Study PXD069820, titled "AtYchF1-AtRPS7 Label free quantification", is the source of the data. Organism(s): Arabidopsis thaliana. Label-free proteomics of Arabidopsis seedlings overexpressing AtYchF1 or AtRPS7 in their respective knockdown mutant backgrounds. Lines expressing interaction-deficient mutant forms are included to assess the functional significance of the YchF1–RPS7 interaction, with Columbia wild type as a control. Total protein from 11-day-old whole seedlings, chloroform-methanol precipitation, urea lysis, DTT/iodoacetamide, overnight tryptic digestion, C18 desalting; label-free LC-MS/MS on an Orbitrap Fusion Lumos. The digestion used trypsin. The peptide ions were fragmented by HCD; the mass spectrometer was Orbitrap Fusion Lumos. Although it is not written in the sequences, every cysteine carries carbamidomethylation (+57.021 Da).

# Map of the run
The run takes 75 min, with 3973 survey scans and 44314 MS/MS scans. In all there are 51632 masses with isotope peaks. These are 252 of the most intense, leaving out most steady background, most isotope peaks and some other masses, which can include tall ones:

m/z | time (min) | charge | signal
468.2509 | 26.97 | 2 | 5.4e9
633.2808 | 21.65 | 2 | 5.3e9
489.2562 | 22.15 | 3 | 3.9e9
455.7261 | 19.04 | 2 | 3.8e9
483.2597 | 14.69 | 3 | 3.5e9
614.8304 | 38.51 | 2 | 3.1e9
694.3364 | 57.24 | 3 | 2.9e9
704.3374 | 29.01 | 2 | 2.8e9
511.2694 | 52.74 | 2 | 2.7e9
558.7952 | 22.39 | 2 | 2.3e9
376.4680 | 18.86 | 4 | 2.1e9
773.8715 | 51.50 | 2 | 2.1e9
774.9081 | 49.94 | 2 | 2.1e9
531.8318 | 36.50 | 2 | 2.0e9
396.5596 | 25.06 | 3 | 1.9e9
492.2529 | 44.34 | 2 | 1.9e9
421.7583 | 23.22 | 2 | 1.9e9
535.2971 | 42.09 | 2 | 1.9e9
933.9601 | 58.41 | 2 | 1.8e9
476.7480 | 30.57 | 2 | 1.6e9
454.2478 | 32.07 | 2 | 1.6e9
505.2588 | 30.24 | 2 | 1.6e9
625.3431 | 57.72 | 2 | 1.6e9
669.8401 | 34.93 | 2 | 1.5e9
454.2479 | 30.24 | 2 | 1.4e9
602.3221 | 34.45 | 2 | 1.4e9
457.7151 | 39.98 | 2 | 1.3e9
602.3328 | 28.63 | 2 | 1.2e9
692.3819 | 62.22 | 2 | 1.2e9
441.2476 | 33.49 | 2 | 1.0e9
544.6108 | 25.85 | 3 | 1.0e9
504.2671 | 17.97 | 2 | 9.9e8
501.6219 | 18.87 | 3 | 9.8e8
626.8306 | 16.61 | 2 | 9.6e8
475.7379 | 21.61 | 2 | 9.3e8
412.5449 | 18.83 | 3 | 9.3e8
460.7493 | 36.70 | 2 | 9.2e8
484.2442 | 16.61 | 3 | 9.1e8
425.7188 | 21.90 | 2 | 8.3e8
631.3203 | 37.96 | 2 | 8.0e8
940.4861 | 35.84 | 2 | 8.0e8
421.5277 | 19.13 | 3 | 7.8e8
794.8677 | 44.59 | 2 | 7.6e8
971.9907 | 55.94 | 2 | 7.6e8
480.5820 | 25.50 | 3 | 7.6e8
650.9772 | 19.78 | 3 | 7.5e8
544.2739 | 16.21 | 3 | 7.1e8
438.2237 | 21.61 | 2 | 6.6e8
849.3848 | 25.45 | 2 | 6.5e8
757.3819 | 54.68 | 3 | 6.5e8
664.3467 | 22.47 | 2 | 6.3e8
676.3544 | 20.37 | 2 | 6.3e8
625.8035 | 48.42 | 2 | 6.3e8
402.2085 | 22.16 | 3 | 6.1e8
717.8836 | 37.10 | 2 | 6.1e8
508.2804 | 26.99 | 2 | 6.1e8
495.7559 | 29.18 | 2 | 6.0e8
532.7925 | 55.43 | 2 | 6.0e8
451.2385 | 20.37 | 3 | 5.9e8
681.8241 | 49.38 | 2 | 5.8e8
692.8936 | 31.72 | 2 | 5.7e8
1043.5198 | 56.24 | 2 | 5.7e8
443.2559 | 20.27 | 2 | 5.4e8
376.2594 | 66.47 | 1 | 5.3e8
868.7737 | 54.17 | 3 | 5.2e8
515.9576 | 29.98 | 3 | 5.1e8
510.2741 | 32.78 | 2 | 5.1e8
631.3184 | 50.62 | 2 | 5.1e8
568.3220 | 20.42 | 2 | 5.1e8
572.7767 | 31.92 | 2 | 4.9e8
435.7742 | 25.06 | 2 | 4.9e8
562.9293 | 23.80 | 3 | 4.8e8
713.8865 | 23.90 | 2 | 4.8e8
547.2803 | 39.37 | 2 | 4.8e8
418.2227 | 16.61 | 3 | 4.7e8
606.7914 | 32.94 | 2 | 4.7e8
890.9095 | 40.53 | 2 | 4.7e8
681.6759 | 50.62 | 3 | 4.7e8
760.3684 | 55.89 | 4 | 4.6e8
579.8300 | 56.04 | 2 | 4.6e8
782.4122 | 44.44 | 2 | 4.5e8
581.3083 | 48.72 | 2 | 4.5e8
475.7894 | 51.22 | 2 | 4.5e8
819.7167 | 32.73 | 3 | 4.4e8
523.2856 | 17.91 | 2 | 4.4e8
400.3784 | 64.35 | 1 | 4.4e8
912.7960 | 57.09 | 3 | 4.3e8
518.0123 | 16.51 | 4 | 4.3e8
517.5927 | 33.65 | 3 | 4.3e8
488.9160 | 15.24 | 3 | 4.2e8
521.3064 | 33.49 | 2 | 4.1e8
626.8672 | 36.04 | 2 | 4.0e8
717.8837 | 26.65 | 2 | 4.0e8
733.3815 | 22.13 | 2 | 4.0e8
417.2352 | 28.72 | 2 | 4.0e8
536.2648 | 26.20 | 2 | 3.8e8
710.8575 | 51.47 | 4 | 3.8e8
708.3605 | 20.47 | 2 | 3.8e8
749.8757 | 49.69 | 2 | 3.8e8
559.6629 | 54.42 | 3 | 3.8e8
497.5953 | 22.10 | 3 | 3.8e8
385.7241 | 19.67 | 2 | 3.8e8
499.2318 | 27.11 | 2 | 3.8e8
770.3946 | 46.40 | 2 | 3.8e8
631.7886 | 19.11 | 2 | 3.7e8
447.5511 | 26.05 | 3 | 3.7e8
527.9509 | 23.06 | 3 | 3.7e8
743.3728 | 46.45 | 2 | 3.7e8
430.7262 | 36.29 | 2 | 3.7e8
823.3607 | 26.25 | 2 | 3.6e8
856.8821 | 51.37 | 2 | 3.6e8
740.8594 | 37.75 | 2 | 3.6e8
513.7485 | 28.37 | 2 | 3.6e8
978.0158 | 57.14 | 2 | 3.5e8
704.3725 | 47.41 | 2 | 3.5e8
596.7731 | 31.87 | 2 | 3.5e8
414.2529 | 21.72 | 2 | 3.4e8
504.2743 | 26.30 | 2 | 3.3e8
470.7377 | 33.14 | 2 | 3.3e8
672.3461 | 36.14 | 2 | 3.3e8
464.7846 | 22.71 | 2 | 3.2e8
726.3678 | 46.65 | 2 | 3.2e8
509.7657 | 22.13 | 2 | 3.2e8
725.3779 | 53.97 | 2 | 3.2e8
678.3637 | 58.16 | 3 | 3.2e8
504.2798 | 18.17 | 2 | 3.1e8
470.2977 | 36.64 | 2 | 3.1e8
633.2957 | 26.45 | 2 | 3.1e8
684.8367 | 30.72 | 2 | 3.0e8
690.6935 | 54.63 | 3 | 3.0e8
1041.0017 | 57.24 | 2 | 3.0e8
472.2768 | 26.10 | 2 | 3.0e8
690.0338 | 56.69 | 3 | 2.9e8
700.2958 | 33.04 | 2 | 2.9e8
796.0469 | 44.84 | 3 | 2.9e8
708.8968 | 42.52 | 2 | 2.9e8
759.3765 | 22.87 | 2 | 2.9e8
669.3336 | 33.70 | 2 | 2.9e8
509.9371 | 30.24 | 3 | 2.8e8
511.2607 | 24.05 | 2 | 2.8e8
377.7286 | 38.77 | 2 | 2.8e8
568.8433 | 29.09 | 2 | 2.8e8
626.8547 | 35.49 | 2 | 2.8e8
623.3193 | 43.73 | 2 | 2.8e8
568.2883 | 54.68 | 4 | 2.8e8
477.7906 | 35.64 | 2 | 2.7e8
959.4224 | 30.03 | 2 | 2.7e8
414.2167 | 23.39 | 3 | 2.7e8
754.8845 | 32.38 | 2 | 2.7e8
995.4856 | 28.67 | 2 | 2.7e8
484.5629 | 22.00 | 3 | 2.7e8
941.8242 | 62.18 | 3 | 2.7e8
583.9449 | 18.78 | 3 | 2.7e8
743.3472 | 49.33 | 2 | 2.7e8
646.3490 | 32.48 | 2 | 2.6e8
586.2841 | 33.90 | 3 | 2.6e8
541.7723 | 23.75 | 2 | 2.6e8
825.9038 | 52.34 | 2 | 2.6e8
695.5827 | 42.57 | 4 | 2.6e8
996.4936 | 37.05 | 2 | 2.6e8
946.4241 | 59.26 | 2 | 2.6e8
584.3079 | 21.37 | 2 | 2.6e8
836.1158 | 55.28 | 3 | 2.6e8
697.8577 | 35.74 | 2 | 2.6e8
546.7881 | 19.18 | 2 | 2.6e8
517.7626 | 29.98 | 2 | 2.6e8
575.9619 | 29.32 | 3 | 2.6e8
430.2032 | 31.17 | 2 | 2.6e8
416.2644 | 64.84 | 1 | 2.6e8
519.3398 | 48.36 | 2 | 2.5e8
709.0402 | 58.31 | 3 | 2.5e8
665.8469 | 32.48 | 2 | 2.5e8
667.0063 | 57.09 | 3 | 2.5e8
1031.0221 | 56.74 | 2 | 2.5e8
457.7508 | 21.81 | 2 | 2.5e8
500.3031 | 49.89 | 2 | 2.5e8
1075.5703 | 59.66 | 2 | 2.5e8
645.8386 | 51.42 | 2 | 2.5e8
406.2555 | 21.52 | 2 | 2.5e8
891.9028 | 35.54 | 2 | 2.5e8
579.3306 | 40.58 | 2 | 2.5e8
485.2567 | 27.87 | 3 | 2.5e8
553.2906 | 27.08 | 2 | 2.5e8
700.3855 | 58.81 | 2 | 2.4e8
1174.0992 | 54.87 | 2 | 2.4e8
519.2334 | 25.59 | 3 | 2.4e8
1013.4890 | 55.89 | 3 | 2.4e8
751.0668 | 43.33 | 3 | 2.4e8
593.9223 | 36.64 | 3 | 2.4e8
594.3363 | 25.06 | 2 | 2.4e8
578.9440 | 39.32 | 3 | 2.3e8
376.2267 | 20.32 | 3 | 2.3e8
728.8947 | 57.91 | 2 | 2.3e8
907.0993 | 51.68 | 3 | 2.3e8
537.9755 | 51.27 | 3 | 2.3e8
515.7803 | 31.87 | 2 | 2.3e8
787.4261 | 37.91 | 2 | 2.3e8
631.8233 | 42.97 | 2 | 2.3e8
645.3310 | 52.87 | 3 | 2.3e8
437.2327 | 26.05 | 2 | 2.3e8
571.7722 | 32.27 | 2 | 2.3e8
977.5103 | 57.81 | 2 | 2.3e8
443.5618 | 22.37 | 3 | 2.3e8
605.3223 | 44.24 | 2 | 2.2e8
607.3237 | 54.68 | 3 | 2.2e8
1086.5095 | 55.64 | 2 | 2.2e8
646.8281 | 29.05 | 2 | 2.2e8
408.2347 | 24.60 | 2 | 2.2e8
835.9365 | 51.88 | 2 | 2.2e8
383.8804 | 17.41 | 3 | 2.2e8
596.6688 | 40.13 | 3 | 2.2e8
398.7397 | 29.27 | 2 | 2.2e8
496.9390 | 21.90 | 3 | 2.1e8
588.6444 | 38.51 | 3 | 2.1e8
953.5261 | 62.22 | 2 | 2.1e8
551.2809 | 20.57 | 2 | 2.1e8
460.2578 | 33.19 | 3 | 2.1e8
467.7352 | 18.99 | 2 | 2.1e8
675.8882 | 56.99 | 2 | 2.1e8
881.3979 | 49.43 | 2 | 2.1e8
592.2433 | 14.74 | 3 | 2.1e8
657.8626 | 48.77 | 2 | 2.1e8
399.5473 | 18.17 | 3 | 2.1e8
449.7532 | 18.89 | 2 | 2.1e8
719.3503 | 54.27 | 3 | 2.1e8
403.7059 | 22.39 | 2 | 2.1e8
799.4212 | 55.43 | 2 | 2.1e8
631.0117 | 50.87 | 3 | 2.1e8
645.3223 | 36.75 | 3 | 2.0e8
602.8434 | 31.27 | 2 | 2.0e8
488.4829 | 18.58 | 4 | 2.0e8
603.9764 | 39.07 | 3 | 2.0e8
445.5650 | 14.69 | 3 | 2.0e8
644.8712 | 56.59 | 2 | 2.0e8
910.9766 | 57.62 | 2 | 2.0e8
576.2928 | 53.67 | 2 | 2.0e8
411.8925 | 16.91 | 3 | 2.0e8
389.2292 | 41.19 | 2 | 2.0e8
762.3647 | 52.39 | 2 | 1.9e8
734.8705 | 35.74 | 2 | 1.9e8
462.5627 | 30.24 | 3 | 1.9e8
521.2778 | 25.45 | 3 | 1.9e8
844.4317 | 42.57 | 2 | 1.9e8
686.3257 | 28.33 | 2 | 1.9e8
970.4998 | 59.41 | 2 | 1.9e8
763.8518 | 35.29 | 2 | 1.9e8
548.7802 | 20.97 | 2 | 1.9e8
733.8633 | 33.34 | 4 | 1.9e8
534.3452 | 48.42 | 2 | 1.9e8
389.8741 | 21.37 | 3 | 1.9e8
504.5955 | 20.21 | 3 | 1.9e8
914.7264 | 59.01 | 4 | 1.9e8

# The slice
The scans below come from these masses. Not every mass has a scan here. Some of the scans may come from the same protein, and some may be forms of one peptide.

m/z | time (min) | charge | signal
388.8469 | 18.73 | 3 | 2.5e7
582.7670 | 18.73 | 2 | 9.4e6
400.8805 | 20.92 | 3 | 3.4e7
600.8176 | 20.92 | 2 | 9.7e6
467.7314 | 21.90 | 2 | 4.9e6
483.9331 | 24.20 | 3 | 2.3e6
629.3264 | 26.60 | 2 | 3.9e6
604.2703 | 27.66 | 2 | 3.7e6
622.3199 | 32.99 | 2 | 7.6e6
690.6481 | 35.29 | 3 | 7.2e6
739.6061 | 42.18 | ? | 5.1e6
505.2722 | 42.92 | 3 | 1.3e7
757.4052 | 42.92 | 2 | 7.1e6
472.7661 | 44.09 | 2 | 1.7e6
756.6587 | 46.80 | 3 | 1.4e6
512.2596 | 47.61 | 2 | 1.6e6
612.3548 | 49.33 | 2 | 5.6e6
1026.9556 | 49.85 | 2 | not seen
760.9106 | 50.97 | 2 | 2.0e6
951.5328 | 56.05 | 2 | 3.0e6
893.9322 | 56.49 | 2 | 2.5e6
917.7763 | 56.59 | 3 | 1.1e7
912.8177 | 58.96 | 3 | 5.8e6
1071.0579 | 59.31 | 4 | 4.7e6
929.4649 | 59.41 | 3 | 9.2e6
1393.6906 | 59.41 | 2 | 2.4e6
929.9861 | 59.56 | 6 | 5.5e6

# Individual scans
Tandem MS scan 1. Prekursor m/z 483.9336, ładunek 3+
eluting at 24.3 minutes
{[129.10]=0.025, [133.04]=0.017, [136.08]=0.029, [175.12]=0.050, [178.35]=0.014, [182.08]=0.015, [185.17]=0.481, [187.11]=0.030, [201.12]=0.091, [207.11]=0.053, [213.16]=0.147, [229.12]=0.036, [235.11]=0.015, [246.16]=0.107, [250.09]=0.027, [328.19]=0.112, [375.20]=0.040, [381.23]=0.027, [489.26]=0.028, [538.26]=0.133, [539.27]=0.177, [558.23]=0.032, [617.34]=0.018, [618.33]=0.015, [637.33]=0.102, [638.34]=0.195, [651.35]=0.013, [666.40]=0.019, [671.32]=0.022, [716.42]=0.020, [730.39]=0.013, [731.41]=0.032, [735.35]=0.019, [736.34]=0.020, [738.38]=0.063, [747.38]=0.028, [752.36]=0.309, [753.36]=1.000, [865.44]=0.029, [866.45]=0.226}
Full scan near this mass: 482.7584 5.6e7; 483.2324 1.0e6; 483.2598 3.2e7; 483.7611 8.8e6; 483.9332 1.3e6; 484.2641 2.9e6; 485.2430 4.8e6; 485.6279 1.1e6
Peptide: HYQEIIATLPHK
Conf.: fairly high
Ions assigned:
* 381.23 = y3
* 666.40 = y6
* 558.23 = b4
* 671.32 = b5
* 129.10 = y1-18
* 136.08 = immonium Y
Further peaks fit a co-eluting peptide: VLDVYEAR [z=2] - y1 175.12, b2 213.16, y2 246.16, b3 328.19, y3 375.20, y4 538.26, y5 637.33, y6 752.36, y7 865.44

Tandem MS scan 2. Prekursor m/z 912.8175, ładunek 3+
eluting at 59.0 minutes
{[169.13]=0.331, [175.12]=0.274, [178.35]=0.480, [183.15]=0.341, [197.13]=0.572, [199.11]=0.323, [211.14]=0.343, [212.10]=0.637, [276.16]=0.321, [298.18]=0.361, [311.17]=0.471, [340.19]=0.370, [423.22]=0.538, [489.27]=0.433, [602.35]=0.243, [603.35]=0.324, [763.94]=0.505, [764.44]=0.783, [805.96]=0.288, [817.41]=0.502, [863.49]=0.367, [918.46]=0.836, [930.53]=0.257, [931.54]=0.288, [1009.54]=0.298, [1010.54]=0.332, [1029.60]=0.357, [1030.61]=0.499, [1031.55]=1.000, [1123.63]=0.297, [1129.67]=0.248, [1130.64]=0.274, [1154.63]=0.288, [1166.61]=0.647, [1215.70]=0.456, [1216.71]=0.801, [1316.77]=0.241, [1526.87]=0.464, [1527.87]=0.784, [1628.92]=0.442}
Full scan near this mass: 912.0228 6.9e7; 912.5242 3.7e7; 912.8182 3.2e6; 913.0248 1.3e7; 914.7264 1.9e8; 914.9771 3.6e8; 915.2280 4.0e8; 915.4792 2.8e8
Peptide: TYFTKPESIVPLETVLTADDDIIR
Conf.: low
Ions assigned:
* 175.12 = y1
* 817.41 = y7
* 918.46 = y8
* 1031.55 = y9
* 1166.61 = b10
* 1154.63 = y21-17^2
* 340.19 = int(PLE)

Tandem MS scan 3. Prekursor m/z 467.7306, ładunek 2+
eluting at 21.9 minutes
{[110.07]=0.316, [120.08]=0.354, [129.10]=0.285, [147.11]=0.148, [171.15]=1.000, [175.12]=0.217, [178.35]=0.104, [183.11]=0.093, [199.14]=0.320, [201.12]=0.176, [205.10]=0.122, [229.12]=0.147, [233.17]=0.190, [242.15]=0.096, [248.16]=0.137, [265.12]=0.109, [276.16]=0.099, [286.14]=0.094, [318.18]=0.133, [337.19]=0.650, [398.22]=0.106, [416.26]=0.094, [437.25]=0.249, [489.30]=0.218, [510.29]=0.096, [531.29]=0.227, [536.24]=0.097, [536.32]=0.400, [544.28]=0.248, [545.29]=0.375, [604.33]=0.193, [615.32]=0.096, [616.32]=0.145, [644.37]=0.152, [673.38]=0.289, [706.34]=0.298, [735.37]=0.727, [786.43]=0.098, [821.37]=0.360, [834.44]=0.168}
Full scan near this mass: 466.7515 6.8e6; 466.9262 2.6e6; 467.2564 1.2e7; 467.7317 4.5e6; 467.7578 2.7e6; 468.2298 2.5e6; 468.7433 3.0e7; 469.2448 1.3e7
Peptide: IDGLMEEK
Conf.: high
Ions assigned:
* 147.11 = y1
* 276.16 = y2
* 536.24 = y4
* 706.34 = y6
* 821.37 = y7
* 229.12 = b2
* 286.14 = b3
* 129.10 = y1-18
* 201.12 = a2
Further peaks fit a co-eluting peptide: FLHVVYR [z=2] - y1 175.12, b3 398.22, y3 437.25, y4 536.32, y5 673.38

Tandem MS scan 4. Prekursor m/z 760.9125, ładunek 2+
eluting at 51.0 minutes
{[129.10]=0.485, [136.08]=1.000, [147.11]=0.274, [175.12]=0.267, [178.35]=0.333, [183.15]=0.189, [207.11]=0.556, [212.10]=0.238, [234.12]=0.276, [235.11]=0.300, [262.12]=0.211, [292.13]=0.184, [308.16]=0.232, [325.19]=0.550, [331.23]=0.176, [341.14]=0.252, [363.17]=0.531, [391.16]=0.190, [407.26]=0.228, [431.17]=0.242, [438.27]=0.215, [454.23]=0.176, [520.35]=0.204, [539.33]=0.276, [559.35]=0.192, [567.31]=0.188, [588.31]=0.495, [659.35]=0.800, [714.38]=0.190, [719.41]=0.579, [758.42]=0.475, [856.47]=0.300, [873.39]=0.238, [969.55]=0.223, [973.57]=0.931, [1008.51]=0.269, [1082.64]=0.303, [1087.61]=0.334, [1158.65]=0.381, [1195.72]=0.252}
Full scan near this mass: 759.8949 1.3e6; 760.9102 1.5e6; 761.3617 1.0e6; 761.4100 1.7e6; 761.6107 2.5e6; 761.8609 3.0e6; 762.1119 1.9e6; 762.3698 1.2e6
Peptide: AYQANPDQILFLK
Conf.: high
Ions assigned:
* 147.11 = y1
* 407.26 = y3
* 520.35 = y4
* 973.57 = y8
* 1087.61 = y9
* 1158.65 = y10
* 235.11 = b2
* 363.17 = b3
* 129.10 = y1-18
* 207.11 = a2
* 341.14 = int(PDQ)
* 454.23 = int(PDQI)
* 567.31 = int(PDQIL)
* 714.38 = int(PDQILF)
* 136.08 = immonium Y
Further peaks fit a co-eluting peptide: NPILLLHPLGGFTK [z=2] - b2 212.10, b3 325.19, b4 438.27, y7 719.41, y8 856.47, y9 969.55, y10 1082.64, y11 1195.72

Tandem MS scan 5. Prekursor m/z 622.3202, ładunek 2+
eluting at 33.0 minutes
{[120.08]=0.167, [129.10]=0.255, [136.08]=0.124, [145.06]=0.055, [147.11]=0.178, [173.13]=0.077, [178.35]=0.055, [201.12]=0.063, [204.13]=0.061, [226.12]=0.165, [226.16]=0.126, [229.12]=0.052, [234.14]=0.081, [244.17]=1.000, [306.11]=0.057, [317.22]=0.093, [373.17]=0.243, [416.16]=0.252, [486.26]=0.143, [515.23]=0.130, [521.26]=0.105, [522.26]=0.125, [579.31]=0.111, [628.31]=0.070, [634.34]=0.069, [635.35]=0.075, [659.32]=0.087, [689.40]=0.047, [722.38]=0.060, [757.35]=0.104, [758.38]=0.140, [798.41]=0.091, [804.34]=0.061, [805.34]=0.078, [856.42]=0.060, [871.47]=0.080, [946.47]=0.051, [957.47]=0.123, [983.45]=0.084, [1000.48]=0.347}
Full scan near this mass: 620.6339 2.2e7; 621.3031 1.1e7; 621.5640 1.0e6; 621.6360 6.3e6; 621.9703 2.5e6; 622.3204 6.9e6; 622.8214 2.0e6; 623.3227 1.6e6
Peptide: [Carbamyl]-TVEIVHYDPK
Conf.: fairly high
Ions assigned:
* 147.11 = y1
* 244.17 = y2
* 522.26 = y4
* 659.32 = y5
* 758.38 = y6
* 871.47 = y7
* 145.06 = b1
* 373.17 = b3
* 486.26 = b4
* 722.38 = b6
* 1000.48 = b8
* 129.10 = y1-18
* 226.16 = y2-18
* 226.12 = b2-18
* 201.12 = int(VE-28)
* 229.12 = int(VE)
* 416.16 = int(HYD)
* 515.23 = int(VHYD)
* 136.08 = immonium Y

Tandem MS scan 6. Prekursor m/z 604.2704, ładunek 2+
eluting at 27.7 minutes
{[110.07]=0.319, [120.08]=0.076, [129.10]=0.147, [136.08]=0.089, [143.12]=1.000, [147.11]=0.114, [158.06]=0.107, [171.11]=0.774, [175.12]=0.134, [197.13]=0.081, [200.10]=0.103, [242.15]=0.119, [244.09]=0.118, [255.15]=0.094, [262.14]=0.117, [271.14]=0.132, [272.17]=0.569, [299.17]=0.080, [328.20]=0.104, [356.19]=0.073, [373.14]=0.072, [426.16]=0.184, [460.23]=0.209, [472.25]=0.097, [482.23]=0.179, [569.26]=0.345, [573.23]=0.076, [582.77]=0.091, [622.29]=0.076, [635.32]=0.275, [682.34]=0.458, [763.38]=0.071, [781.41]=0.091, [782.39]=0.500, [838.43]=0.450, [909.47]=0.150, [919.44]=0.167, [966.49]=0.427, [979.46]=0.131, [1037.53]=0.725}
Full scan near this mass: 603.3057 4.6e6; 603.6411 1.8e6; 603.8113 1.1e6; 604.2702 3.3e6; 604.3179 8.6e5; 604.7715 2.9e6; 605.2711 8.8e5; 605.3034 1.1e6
Peptide: [Carbamyl]-NMHFYAEPR
Conf.: fairly high
Ions assigned:
* 175.12 = y1
* 272.17 = y2
* 472.25 = y4
* 635.32 = y5
* 782.39 = y6
* 919.44 = y7
* 460.23 = y7^2
* 158.06 = b1
* 426.16 = b3
* 573.23 = b4
* 255.15 = y2-17
* 110.07 = immonium H
* 120.08 = immonium F
* 136.08 = immonium Y

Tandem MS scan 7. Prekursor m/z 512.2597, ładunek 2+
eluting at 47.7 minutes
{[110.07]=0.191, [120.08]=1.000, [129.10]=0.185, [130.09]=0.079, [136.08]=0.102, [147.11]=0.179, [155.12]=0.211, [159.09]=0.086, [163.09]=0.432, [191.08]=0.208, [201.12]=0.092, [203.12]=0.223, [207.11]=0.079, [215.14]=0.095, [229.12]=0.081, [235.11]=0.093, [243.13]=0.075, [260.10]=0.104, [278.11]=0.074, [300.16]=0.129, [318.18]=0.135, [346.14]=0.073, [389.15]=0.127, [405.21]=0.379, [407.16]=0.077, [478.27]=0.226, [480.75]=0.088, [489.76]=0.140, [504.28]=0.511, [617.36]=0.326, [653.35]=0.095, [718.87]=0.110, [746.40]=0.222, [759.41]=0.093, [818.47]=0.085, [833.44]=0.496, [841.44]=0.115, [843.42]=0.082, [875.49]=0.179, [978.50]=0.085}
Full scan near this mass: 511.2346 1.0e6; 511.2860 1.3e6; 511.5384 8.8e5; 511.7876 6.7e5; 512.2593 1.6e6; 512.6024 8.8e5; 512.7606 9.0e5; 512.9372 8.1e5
Peptide: [Carbamyl]-FSEIVSGGGK
Conf.: fairly high
Ions assigned:
* 147.11 = y1
* 318.18 = y4
* 405.21 = y5
* 504.28 = y6
* 617.36 = y7
* 746.40 = y8
* 833.44 = y9
* 191.08 = b1
* 278.11 = b2
* 407.16 = b3
* 129.10 = y1-18
* 130.09 = y1-17
* 260.10 = b2-18
* 389.15 = b3-18
* 163.09 = a1
* 215.14 = int(EI-28)
* 243.13 = int(EI)
* 120.08 = immonium F

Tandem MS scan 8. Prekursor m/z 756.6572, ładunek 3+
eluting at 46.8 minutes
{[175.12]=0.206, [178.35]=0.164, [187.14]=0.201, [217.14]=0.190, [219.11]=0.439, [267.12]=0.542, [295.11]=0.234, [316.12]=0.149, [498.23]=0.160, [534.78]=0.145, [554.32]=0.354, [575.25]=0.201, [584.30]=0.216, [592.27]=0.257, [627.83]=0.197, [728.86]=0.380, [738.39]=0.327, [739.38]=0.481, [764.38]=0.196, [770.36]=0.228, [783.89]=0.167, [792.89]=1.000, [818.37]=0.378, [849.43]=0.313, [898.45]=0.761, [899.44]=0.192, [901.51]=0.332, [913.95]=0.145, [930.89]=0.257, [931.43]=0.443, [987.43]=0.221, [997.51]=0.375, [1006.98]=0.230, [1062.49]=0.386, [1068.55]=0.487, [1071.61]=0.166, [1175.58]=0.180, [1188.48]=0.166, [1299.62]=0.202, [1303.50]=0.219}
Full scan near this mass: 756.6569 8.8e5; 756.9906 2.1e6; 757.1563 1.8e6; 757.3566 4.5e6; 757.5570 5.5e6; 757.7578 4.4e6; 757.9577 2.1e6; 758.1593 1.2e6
Peptide: YMIGSGNNKDCEEWFFDR
Conf.: fairly high
Ions assigned:
* 175.12 = y1
* 219.11 = y3^2
* 770.36 = y5
* 1188.48 = y8
* 1303.50 = y9
* 930.89 = y15^2
* 987.43 = y16^2
* 295.11 = b2
* 267.12 = a2

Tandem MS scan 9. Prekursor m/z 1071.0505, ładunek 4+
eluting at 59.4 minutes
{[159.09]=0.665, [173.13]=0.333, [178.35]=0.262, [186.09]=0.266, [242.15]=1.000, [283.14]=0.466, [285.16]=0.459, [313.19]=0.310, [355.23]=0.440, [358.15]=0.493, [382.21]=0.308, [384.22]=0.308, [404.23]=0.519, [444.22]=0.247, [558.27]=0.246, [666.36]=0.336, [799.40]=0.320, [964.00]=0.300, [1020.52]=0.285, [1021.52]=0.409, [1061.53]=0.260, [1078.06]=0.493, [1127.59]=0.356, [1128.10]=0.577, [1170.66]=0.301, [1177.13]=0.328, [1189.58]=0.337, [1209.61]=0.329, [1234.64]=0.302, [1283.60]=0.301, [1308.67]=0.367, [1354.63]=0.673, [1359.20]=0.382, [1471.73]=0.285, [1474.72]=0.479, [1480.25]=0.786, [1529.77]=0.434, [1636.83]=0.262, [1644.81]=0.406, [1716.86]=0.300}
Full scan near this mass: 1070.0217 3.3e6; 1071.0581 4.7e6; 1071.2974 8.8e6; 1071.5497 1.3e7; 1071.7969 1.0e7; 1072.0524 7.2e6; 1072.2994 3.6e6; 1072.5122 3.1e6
Peptide: TVWGNPANVANVVGGETFDVVLDNNGKDLDTVRPVVDWAK
Conf.: fairly high
Ions assigned:
* 404.23 = y3
* 1170.66 = y10
* 964.00 = y17^2
* 1021.52 = y18^2
* 1078.06 = y19^2
* 1127.59 = y20^2
* 1177.13 = y21^2
* 1234.64 = y22^2
* 1480.25 = y27^2
* 1529.77 = y28^2
* 1209.61 = y34^3
* 444.22 = b4
* 558.27 = b5
* 1471.73 = y27-17^2
* 173.13 = a2
* 283.14 = int(NPA)
* 285.16 = int(ANV)
* 313.19 = int(NVV)
* 358.15 = int(WGN)
* 382.21 = int(PANV)
* 384.22 = int(VANV)
* 159.09 = immonium W
* 1128.10 = y20^2 isotope
Further peaks fit a co-eluting peptide: IQLAAGIDGIQYVQFDYVK [z=2] - b2 242.15, b3 355.23, y6 799.40, y8 1061.53, y9 1189.58, y12 1474.72, y14 1644.81

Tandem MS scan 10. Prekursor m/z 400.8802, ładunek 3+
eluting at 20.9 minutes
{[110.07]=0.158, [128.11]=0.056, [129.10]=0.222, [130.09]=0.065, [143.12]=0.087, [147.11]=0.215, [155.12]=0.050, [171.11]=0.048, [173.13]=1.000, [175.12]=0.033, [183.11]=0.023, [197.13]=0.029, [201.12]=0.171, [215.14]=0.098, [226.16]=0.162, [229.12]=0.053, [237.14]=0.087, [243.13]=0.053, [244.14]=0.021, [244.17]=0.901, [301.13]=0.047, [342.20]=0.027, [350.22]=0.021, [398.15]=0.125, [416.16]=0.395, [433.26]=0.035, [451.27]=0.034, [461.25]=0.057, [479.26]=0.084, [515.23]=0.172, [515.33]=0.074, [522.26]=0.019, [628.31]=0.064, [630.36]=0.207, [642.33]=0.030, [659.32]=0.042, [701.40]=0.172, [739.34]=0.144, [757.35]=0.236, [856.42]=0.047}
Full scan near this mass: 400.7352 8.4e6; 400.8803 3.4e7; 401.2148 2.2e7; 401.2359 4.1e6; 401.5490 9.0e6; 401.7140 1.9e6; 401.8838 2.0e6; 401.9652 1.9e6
Compared with scan 5, this peptide measures about 43.01 Da lighter. Recurring here: scan 5's y1, y2, y4 and y5.
Peptide: TVEIVHYDPK
Conf.: high
Ions assigned:
* 147.11 = y1
* 244.17 = y2
* 522.26 = y4
* 659.32 = y5
* 201.12 = b2
* 129.10 = y1-18
* 130.09 = y1-17
* 226.16 = y2-18
* 183.11 = b2-18
* 173.13 = a2
* 215.14 = int(EI-28)
* 229.12 = int(VE)
* 237.14 = int(VH)
* 243.13 = int(EI)
* 301.13 = int(HY)
* 342.20 = int(VEI)
* 350.22 = int(IVH)
* 416.16 = int(HYD)
* 479.26 = int(EIVH)
* 515.23 = int(VHYD)
* 110.07 = immonium H

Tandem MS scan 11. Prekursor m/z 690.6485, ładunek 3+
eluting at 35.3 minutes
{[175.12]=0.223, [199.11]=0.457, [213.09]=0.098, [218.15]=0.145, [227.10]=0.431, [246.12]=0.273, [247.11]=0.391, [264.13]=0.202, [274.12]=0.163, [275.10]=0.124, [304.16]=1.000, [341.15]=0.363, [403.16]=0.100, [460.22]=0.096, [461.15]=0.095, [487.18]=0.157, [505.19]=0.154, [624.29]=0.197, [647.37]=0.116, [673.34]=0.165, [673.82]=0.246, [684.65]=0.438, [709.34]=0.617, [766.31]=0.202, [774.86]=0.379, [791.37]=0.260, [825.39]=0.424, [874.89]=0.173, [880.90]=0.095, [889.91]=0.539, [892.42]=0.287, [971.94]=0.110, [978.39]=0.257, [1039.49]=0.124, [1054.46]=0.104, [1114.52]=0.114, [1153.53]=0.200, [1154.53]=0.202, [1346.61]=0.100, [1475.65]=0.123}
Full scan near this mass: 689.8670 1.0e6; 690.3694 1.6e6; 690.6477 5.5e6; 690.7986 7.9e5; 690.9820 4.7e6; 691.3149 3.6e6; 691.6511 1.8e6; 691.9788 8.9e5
Peptide: QYETMAVLRPDMSEDER
Conf.: high
Ions assigned:
* 175.12 = y1
* 304.16 = y2
* 766.31 = y6
* 978.39 = y8
* 624.29 = y10^2
* 673.82 = y11^2
* 709.34 = y12^2
* 774.86 = y13^2
* 825.39 = y14^2
* 889.91 = y15^2
* 880.90 = y15-18^2
* 274.12 = b2-18
* 275.10 = b2-17
* 403.16 = b3-18
* 505.19 = b4-17
* 874.89 = b15-18^2
* 264.13 = a2
* 684.65 = p-18^3
* 213.09 = int(PD)

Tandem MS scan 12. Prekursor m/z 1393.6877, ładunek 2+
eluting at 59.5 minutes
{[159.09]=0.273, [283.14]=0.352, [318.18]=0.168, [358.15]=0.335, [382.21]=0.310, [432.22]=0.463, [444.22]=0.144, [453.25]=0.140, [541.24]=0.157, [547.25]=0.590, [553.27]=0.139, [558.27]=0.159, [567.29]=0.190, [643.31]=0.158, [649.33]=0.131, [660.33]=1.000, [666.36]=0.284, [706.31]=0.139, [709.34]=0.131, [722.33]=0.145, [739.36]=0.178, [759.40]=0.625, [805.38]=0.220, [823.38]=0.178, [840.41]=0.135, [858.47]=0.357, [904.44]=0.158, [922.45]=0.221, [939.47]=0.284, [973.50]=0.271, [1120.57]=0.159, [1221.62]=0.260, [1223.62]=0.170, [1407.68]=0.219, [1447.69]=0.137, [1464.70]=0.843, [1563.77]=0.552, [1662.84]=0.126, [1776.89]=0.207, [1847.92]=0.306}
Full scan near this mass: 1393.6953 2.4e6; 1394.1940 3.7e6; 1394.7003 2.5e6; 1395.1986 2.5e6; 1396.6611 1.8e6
Peptide: TVWGNPANVANVVGGETFDVVLDNNGK
Conf.: high
Ions assigned:
* 318.18 = y3
* 432.22 = y4
* 547.25 = y5
* 660.33 = y6
* 759.40 = y7
* 858.47 = y8
* 973.50 = y9
* 1120.57 = y10
* 1221.62 = y11
* 1407.68 = y13
* 1464.70 = y14
* 1563.77 = y15
* 1662.84 = y16
* 1776.89 = y17
* 1847.92 = y18
* 444.22 = b4
* 558.27 = b5
* 939.47 = b9
* 1223.62 = b12
* 643.31 = y6-17
* 1447.69 = y14-17
* 541.24 = b5-17
* 709.34 = b7-17
* 823.38 = b8-17
* 922.45 = b9-17
* 283.14 = int(NPA)
* 358.15 = int(WGN)
* 382.21 = int(PANV)
* 453.25 = int(PANVA)
* 567.29 = int(PANVAN)
* 159.09 = immonium W

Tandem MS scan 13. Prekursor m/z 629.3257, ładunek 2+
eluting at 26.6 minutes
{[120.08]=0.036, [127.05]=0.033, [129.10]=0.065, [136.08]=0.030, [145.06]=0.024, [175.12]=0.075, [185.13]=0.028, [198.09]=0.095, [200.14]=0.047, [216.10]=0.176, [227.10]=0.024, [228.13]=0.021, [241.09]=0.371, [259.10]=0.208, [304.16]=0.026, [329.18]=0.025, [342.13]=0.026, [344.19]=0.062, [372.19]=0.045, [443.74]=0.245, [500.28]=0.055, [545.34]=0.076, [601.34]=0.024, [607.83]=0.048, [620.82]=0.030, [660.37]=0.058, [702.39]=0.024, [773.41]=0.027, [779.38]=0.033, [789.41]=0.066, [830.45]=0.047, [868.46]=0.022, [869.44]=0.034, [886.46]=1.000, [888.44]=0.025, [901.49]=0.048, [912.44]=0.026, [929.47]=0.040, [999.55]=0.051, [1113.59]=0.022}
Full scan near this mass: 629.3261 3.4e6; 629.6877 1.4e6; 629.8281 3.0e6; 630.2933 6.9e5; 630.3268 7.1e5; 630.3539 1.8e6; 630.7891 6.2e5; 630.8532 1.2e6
Peptide: [Carbamyl]-TNLPEDLKER
Conf.: fairly high
Ions assigned:
* 175.12 = y1
* 304.16 = y2
* 545.34 = y4
* 660.37 = y5
* 789.41 = y6
* 886.46 = y7
* 443.74 = y7^2
* 999.55 = y8
* 500.28 = y8^2
* 1113.59 = y9
* 145.06 = b1
* 259.10 = b2
* 372.19 = b3
* 868.46 = y7-18
* 869.44 = y7-17
* 241.09 = b2-18
* 344.19 = a3
* 620.82 = p-17^2
* 200.14 = int(NL-28)
* 227.10 = int(PE)
* 228.13 = int(NL)
* 342.13 = int(PED)

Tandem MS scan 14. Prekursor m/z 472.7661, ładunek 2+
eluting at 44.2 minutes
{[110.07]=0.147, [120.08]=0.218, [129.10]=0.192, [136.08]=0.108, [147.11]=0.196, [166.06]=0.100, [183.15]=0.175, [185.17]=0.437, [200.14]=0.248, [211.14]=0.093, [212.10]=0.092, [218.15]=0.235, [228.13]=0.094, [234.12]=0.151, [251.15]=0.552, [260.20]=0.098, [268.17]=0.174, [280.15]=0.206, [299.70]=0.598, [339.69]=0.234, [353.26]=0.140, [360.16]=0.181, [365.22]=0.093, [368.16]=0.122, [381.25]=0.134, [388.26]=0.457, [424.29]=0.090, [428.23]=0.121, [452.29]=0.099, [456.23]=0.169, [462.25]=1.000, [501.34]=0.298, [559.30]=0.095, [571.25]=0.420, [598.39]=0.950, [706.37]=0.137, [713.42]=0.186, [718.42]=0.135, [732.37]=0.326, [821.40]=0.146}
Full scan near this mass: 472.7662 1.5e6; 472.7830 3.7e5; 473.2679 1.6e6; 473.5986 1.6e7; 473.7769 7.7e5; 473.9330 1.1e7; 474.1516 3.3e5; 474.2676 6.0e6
Peptide: VIGFYFAK
Conf.: medium
Ions assigned:
* 147.11 = y1
* 218.15 = y2
* 365.22 = y3
* 732.37 = y6
* 129.10 = y1-18
* 200.14 = y2-18
* 185.17 = a2
* 120.08 = immonium F
* 136.08 = immonium Y

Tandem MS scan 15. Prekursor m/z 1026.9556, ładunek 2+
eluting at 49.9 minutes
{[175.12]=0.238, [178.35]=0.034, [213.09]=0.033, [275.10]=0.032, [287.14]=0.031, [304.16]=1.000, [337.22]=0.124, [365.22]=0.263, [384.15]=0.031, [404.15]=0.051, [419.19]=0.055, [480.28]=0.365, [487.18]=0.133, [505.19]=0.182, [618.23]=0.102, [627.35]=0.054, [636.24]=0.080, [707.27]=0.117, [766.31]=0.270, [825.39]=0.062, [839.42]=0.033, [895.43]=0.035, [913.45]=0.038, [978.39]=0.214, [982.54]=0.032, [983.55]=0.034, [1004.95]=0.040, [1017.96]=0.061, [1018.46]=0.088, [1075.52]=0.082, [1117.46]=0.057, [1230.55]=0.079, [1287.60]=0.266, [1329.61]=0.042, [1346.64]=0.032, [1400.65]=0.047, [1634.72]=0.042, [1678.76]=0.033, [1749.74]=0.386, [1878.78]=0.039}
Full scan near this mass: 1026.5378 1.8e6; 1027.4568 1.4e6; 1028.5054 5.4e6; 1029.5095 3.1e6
Against scan 11, this peptide measures about 17.03 Da lighter. Recurring here: that scan's y1, y2, y6, y8 and y14^2.
Peptide: [Gln->pyro-Glu]-QYETMAVLRPDMSEDER
Conf.: high
Ions assigned:
* 175.12 = y1
* 304.16 = y2
* 419.19 = y3
* 766.31 = y6
* 978.39 = y8
* 1346.64 = y11
* 825.39 = y14^2
* 275.10 = b2
* 404.15 = b3
* 505.19 = b4
* 636.24 = b5
* 707.27 = b6
* 1075.52 = b9
* 1287.60 = b11
* 1634.72 = b14
* 1749.74 = b15
* 1878.78 = b16
* 287.14 = y2-17
* 1117.46 = y9-17
* 1230.55 = y10-17
* 1329.61 = y11-17
* 487.18 = b4-18
* 618.23 = b5-18
* 1400.65 = b12-18
* 1017.96 = p-18^2
* 213.09 = int(PD)
* 1018.46 = p-18^2 isotope

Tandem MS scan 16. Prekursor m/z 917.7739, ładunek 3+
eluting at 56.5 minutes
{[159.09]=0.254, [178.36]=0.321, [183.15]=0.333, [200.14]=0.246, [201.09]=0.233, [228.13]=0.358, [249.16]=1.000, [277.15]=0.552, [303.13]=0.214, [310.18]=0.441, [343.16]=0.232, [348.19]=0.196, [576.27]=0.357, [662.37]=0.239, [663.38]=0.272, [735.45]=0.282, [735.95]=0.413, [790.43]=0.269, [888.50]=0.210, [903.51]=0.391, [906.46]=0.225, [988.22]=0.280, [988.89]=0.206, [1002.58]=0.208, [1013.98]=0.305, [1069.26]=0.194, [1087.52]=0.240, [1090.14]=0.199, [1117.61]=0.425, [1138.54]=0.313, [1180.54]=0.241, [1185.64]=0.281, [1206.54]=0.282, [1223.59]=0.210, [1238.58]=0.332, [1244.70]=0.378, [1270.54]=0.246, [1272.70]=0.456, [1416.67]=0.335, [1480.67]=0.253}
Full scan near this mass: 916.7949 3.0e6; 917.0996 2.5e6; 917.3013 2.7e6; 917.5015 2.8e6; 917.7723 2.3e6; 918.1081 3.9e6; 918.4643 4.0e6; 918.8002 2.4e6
Peptide: YLAETFGNWASFRPQYMIGSGNNK
Conf.: low
Ions assigned:
* 576.27 = y6
* 1013.98 = y18^2
* 1087.52 = y19^2
* 277.15 = b2
* 348.19 = b3
* 1180.54 = b21-17^2
* 249.16 = a2
* 159.09 = immonium W

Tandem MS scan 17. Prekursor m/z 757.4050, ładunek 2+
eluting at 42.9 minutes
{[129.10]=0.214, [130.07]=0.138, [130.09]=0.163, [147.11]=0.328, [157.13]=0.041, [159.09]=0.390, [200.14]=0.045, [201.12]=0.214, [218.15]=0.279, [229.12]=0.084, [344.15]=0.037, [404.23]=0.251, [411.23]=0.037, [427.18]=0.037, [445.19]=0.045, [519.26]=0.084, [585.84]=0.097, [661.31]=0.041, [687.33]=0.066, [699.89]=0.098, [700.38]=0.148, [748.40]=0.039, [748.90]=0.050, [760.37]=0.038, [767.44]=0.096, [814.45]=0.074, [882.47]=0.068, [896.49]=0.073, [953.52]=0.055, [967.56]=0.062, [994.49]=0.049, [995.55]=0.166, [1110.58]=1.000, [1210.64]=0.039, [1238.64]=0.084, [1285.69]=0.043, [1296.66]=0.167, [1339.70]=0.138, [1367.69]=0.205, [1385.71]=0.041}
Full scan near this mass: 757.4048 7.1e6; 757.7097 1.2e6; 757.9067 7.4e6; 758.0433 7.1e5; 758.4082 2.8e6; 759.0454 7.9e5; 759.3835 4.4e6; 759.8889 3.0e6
Peptide: DLDTVRPVVDWAK
Conf.: high
Ions assigned:
* 147.11 = y1
* 218.15 = y2
* 404.23 = y3
* 519.26 = y4
* 814.45 = y7
* 585.84 = y10^2
* 1285.69 = y11
* 699.89 = y12^2
* 229.12 = b2
* 344.15 = b3
* 445.19 = b4
* 896.49 = b8
* 995.55 = b9
* 1110.58 = b10
* 1296.66 = b11
* 1367.69 = b12
* 129.10 = y1-18
* 130.09 = y1-17
* 200.14 = y2-18
* 953.52 = y8-17
* 427.18 = b4-18
* 201.12 = a2
* 967.56 = a9
* 1339.70 = a12
* 748.40 = p-18^2
* 748.90 = p-17^2
* 411.23 = int(PVVD)
* 159.09 = immonium W

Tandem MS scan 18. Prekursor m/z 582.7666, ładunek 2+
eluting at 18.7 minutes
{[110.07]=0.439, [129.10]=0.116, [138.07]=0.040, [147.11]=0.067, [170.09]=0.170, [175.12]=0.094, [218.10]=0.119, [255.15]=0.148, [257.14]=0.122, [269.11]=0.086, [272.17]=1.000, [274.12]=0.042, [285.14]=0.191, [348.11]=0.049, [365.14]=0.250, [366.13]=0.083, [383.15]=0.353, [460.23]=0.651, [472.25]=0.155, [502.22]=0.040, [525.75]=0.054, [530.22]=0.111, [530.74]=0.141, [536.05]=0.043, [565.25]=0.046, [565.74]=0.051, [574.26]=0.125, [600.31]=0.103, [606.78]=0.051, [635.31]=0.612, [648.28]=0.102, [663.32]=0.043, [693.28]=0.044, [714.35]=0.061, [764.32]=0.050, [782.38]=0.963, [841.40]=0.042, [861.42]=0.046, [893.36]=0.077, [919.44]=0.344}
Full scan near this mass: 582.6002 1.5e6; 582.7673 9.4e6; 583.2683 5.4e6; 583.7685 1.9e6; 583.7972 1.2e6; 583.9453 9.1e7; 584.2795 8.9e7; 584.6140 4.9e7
Relative to scan 6, this peptide measures about 43.01 Da lighter. Recurring here: that scan's y1, y2, y4, y5, y6, y7 and y7^2. Moved by the same mass: scan 6's b3 to 383.15, b4 to 530.22.
Peptide: NMHFYAEPR
Conf.: high
Ions assigned:
* 175.12 = y1
* 272.17 = y2
* 472.25 = y4
* 635.31 = y5
* 782.38 = y6
* 919.44 = y7
* 460.23 = y7^2
* 525.75 = y8^2
* 383.15 = b3
* 530.22 = b4
* 693.28 = b5
* 764.32 = b6
* 893.36 = b7
* 255.15 = y2-17
* 365.14 = b3-18
* 366.13 = b3-17
* 218.10 = a2
* 502.22 = a4
* 574.26 = p-17^2
* 257.14 = int(HF-28)
* 269.11 = int(MH)
* 285.14 = int(HF)
* 110.07 = immonium H

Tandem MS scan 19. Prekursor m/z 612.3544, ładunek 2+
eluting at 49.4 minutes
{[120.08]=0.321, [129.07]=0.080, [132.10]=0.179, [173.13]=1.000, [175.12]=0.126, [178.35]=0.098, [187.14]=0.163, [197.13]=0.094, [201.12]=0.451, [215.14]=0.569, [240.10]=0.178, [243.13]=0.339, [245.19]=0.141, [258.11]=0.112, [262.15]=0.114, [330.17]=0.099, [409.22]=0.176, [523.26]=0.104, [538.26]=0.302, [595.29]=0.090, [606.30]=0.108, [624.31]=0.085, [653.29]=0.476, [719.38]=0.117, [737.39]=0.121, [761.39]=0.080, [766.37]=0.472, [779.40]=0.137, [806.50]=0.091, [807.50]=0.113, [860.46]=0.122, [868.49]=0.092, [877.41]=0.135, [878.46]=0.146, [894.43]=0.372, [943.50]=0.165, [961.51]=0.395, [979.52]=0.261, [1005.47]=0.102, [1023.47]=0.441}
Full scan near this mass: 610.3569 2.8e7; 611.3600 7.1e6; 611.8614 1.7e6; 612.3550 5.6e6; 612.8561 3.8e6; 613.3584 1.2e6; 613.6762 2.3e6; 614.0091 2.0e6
Peptide: ELLSAGHAVTIL
Conf.: high
Ions assigned:
* 132.10 = y1
* 245.19 = y2
* 868.49 = y9
* 243.13 = b2
* 779.40 = b8
* 979.52 = b10
* 761.39 = b8-18
* 860.46 = b9-18
* 961.51 = b10-18
* 215.14 = a2
* 409.22 = int(HAVT)

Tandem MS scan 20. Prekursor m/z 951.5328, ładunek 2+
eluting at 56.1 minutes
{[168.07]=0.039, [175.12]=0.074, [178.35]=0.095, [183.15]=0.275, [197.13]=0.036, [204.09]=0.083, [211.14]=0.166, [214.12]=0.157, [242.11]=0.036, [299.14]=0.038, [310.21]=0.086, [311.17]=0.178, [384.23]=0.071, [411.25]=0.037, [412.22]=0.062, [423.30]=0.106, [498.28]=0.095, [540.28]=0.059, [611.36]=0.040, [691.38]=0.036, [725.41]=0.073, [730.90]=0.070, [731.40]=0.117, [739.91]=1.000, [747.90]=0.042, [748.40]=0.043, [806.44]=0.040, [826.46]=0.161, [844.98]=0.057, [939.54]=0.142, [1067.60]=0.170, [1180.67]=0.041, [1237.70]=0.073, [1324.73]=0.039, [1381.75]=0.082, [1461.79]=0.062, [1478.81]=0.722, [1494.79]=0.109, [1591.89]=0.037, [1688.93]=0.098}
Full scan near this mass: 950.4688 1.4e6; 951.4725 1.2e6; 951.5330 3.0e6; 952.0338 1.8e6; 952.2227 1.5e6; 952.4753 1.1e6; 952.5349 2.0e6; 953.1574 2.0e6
Peptide: [Carbamyl]-AVPIPGSGLQLTNISHVR
Conf.: fairly high
Ions assigned:
* 175.12 = y1
* 411.25 = y3
* 498.28 = y4
* 611.36 = y5
* 725.41 = y6
* 826.46 = y7
* 939.54 = y8
* 1067.60 = y9
* 1180.67 = y10
* 1237.70 = y11
* 1324.73 = y12
* 1381.75 = y13
* 691.38 = y13^2
* 1478.81 = y14
* 739.91 = y14^2
* 1591.89 = y15
* 1688.93 = y16
* 844.98 = y16^2
* 214.12 = b2
* 311.17 = b3
* 1461.79 = y14-17
* 730.90 = y14-18^2
* 731.40 = y14-17^2
* 183.15 = int(PI-28)
* 197.13 = int(VP)
* 211.14 = int(PI)
* 242.11 = int(PGS)
* 299.14 = int(PGSG)
* 310.21 = int(VPI)
* 412.22 = int(PGSGL)
* 540.28 = int(PGSGLQ)

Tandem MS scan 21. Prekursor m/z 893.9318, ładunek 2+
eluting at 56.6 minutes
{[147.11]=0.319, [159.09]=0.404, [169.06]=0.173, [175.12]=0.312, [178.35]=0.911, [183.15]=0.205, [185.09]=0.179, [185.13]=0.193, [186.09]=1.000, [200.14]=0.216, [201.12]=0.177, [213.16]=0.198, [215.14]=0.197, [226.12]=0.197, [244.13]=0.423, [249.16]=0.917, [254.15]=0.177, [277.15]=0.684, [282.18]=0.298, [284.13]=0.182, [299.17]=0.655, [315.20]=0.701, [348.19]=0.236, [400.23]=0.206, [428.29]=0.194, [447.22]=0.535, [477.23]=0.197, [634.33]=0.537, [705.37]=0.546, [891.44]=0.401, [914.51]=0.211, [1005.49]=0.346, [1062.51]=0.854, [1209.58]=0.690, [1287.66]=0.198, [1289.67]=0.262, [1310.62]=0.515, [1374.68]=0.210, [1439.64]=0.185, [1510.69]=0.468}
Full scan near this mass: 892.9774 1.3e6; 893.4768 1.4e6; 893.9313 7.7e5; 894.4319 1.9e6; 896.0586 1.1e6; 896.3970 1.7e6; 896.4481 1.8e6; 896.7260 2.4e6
Peptide: YLAETFGNWASFRPQ
Conf.: high
Ions assigned:
* 244.13 = y2
* 400.23 = y3
* 634.33 = y5
* 705.37 = y6
* 891.44 = y7
* 1005.49 = y8
* 1062.51 = y9
* 1209.58 = y10
* 1310.62 = y11
* 1510.69 = y13
* 277.15 = b2
* 348.19 = b3
* 477.23 = b4
* 226.12 = y2-18
* 249.16 = a2
* 185.13 = int(LA)
* 159.09 = immonium W

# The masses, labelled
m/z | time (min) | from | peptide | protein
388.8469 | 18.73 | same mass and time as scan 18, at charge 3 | NMHFYAEPR | CSP41A
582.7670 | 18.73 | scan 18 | NMHFYAEPR | CSP41A
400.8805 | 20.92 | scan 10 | TVEIVHYDPK | CSP41A
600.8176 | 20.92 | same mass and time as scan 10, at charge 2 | TVEIVHYDPK | CSP41A
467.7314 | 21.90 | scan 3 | IDGLMEEK | SOT17 (or a close relative)
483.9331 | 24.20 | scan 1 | HYQEIIATLPHK | SOT17
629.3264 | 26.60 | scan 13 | [Carbamyl]-TNLPEDLKER | CSP41A
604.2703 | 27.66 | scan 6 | [Carbamyl]-NMHFYAEPR | CSP41A
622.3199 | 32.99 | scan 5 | [Carbamyl]-TVEIVHYDPK | CSP41A
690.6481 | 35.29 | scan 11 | QYETMAVLRPDMSEDER | RPS6
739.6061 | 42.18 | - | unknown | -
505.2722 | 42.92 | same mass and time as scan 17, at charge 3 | DLDTVRPVVDWAK | CSP41A
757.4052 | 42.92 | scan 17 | DLDTVRPVVDWAK | CSP41A
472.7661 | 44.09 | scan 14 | VIGFYFAK (uncertain) | CSP41A, if the peptide is right
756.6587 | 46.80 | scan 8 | YMIGSGNNKDCEEWFFDR | CSP41A
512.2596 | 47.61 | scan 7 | [Carbamyl]-FSEIVSGGGK | CSP41A
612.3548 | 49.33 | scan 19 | ELLSAGHAVTIL | CSP41A
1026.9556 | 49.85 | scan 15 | [Gln->pyro-Glu]-QYETMAVLRPDMSEDER | RPS6
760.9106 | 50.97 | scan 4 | AYQANPDQILFLK | SOT17
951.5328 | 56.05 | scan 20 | [Carbamyl]-AVPIPGSGLQLTNISHVR | CSP41A
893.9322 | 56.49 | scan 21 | YLAETFGNWASFRPQ | CSP41A
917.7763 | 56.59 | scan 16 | YLAETFGNWASFRPQYMIGSGNNK (uncertain) | CSP41A, if the peptide is right
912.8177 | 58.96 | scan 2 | TYFTKPESIVPLETVLTADDDIIR (uncertain) | RPS6, if the peptide is right
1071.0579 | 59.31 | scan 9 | TVWGNPANVANVVGGETFDVVLDNNGKDLDTVRPVVDWAK | CSP41A
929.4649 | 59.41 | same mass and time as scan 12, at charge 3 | TVWGNPANVANVVGGETFDVVLDNNGK | CSP41A
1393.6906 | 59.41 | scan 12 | TVWGNPANVANVVGGETFDVVLDNNGK | CSP41A
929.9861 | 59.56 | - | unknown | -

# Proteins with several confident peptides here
- Scans 1, 3 and 4: 3 peptides of Cytosolic sulfotransferase 17 (SOT17, Q9FZ80). These scans cover residues 32-43, 226-238 and 328-335 of its 346 residues. 1 of the peptides could also come from a close relative.
- Scans 5, 6, 7, 8, 9, 10, 12, 13, 17, 18, 19, 20 and 21: 11 peptides of Chloroplast stem-loop binding protein of 41 kDa a, chloroplastic (CSP41A, Q9LYA9). These scans cover residues 102-113, 131-180, 222-254, 260-277, 322-331, 345-353 and 365-374 of its 406 residues. Scans 14 and 16 may belong here too.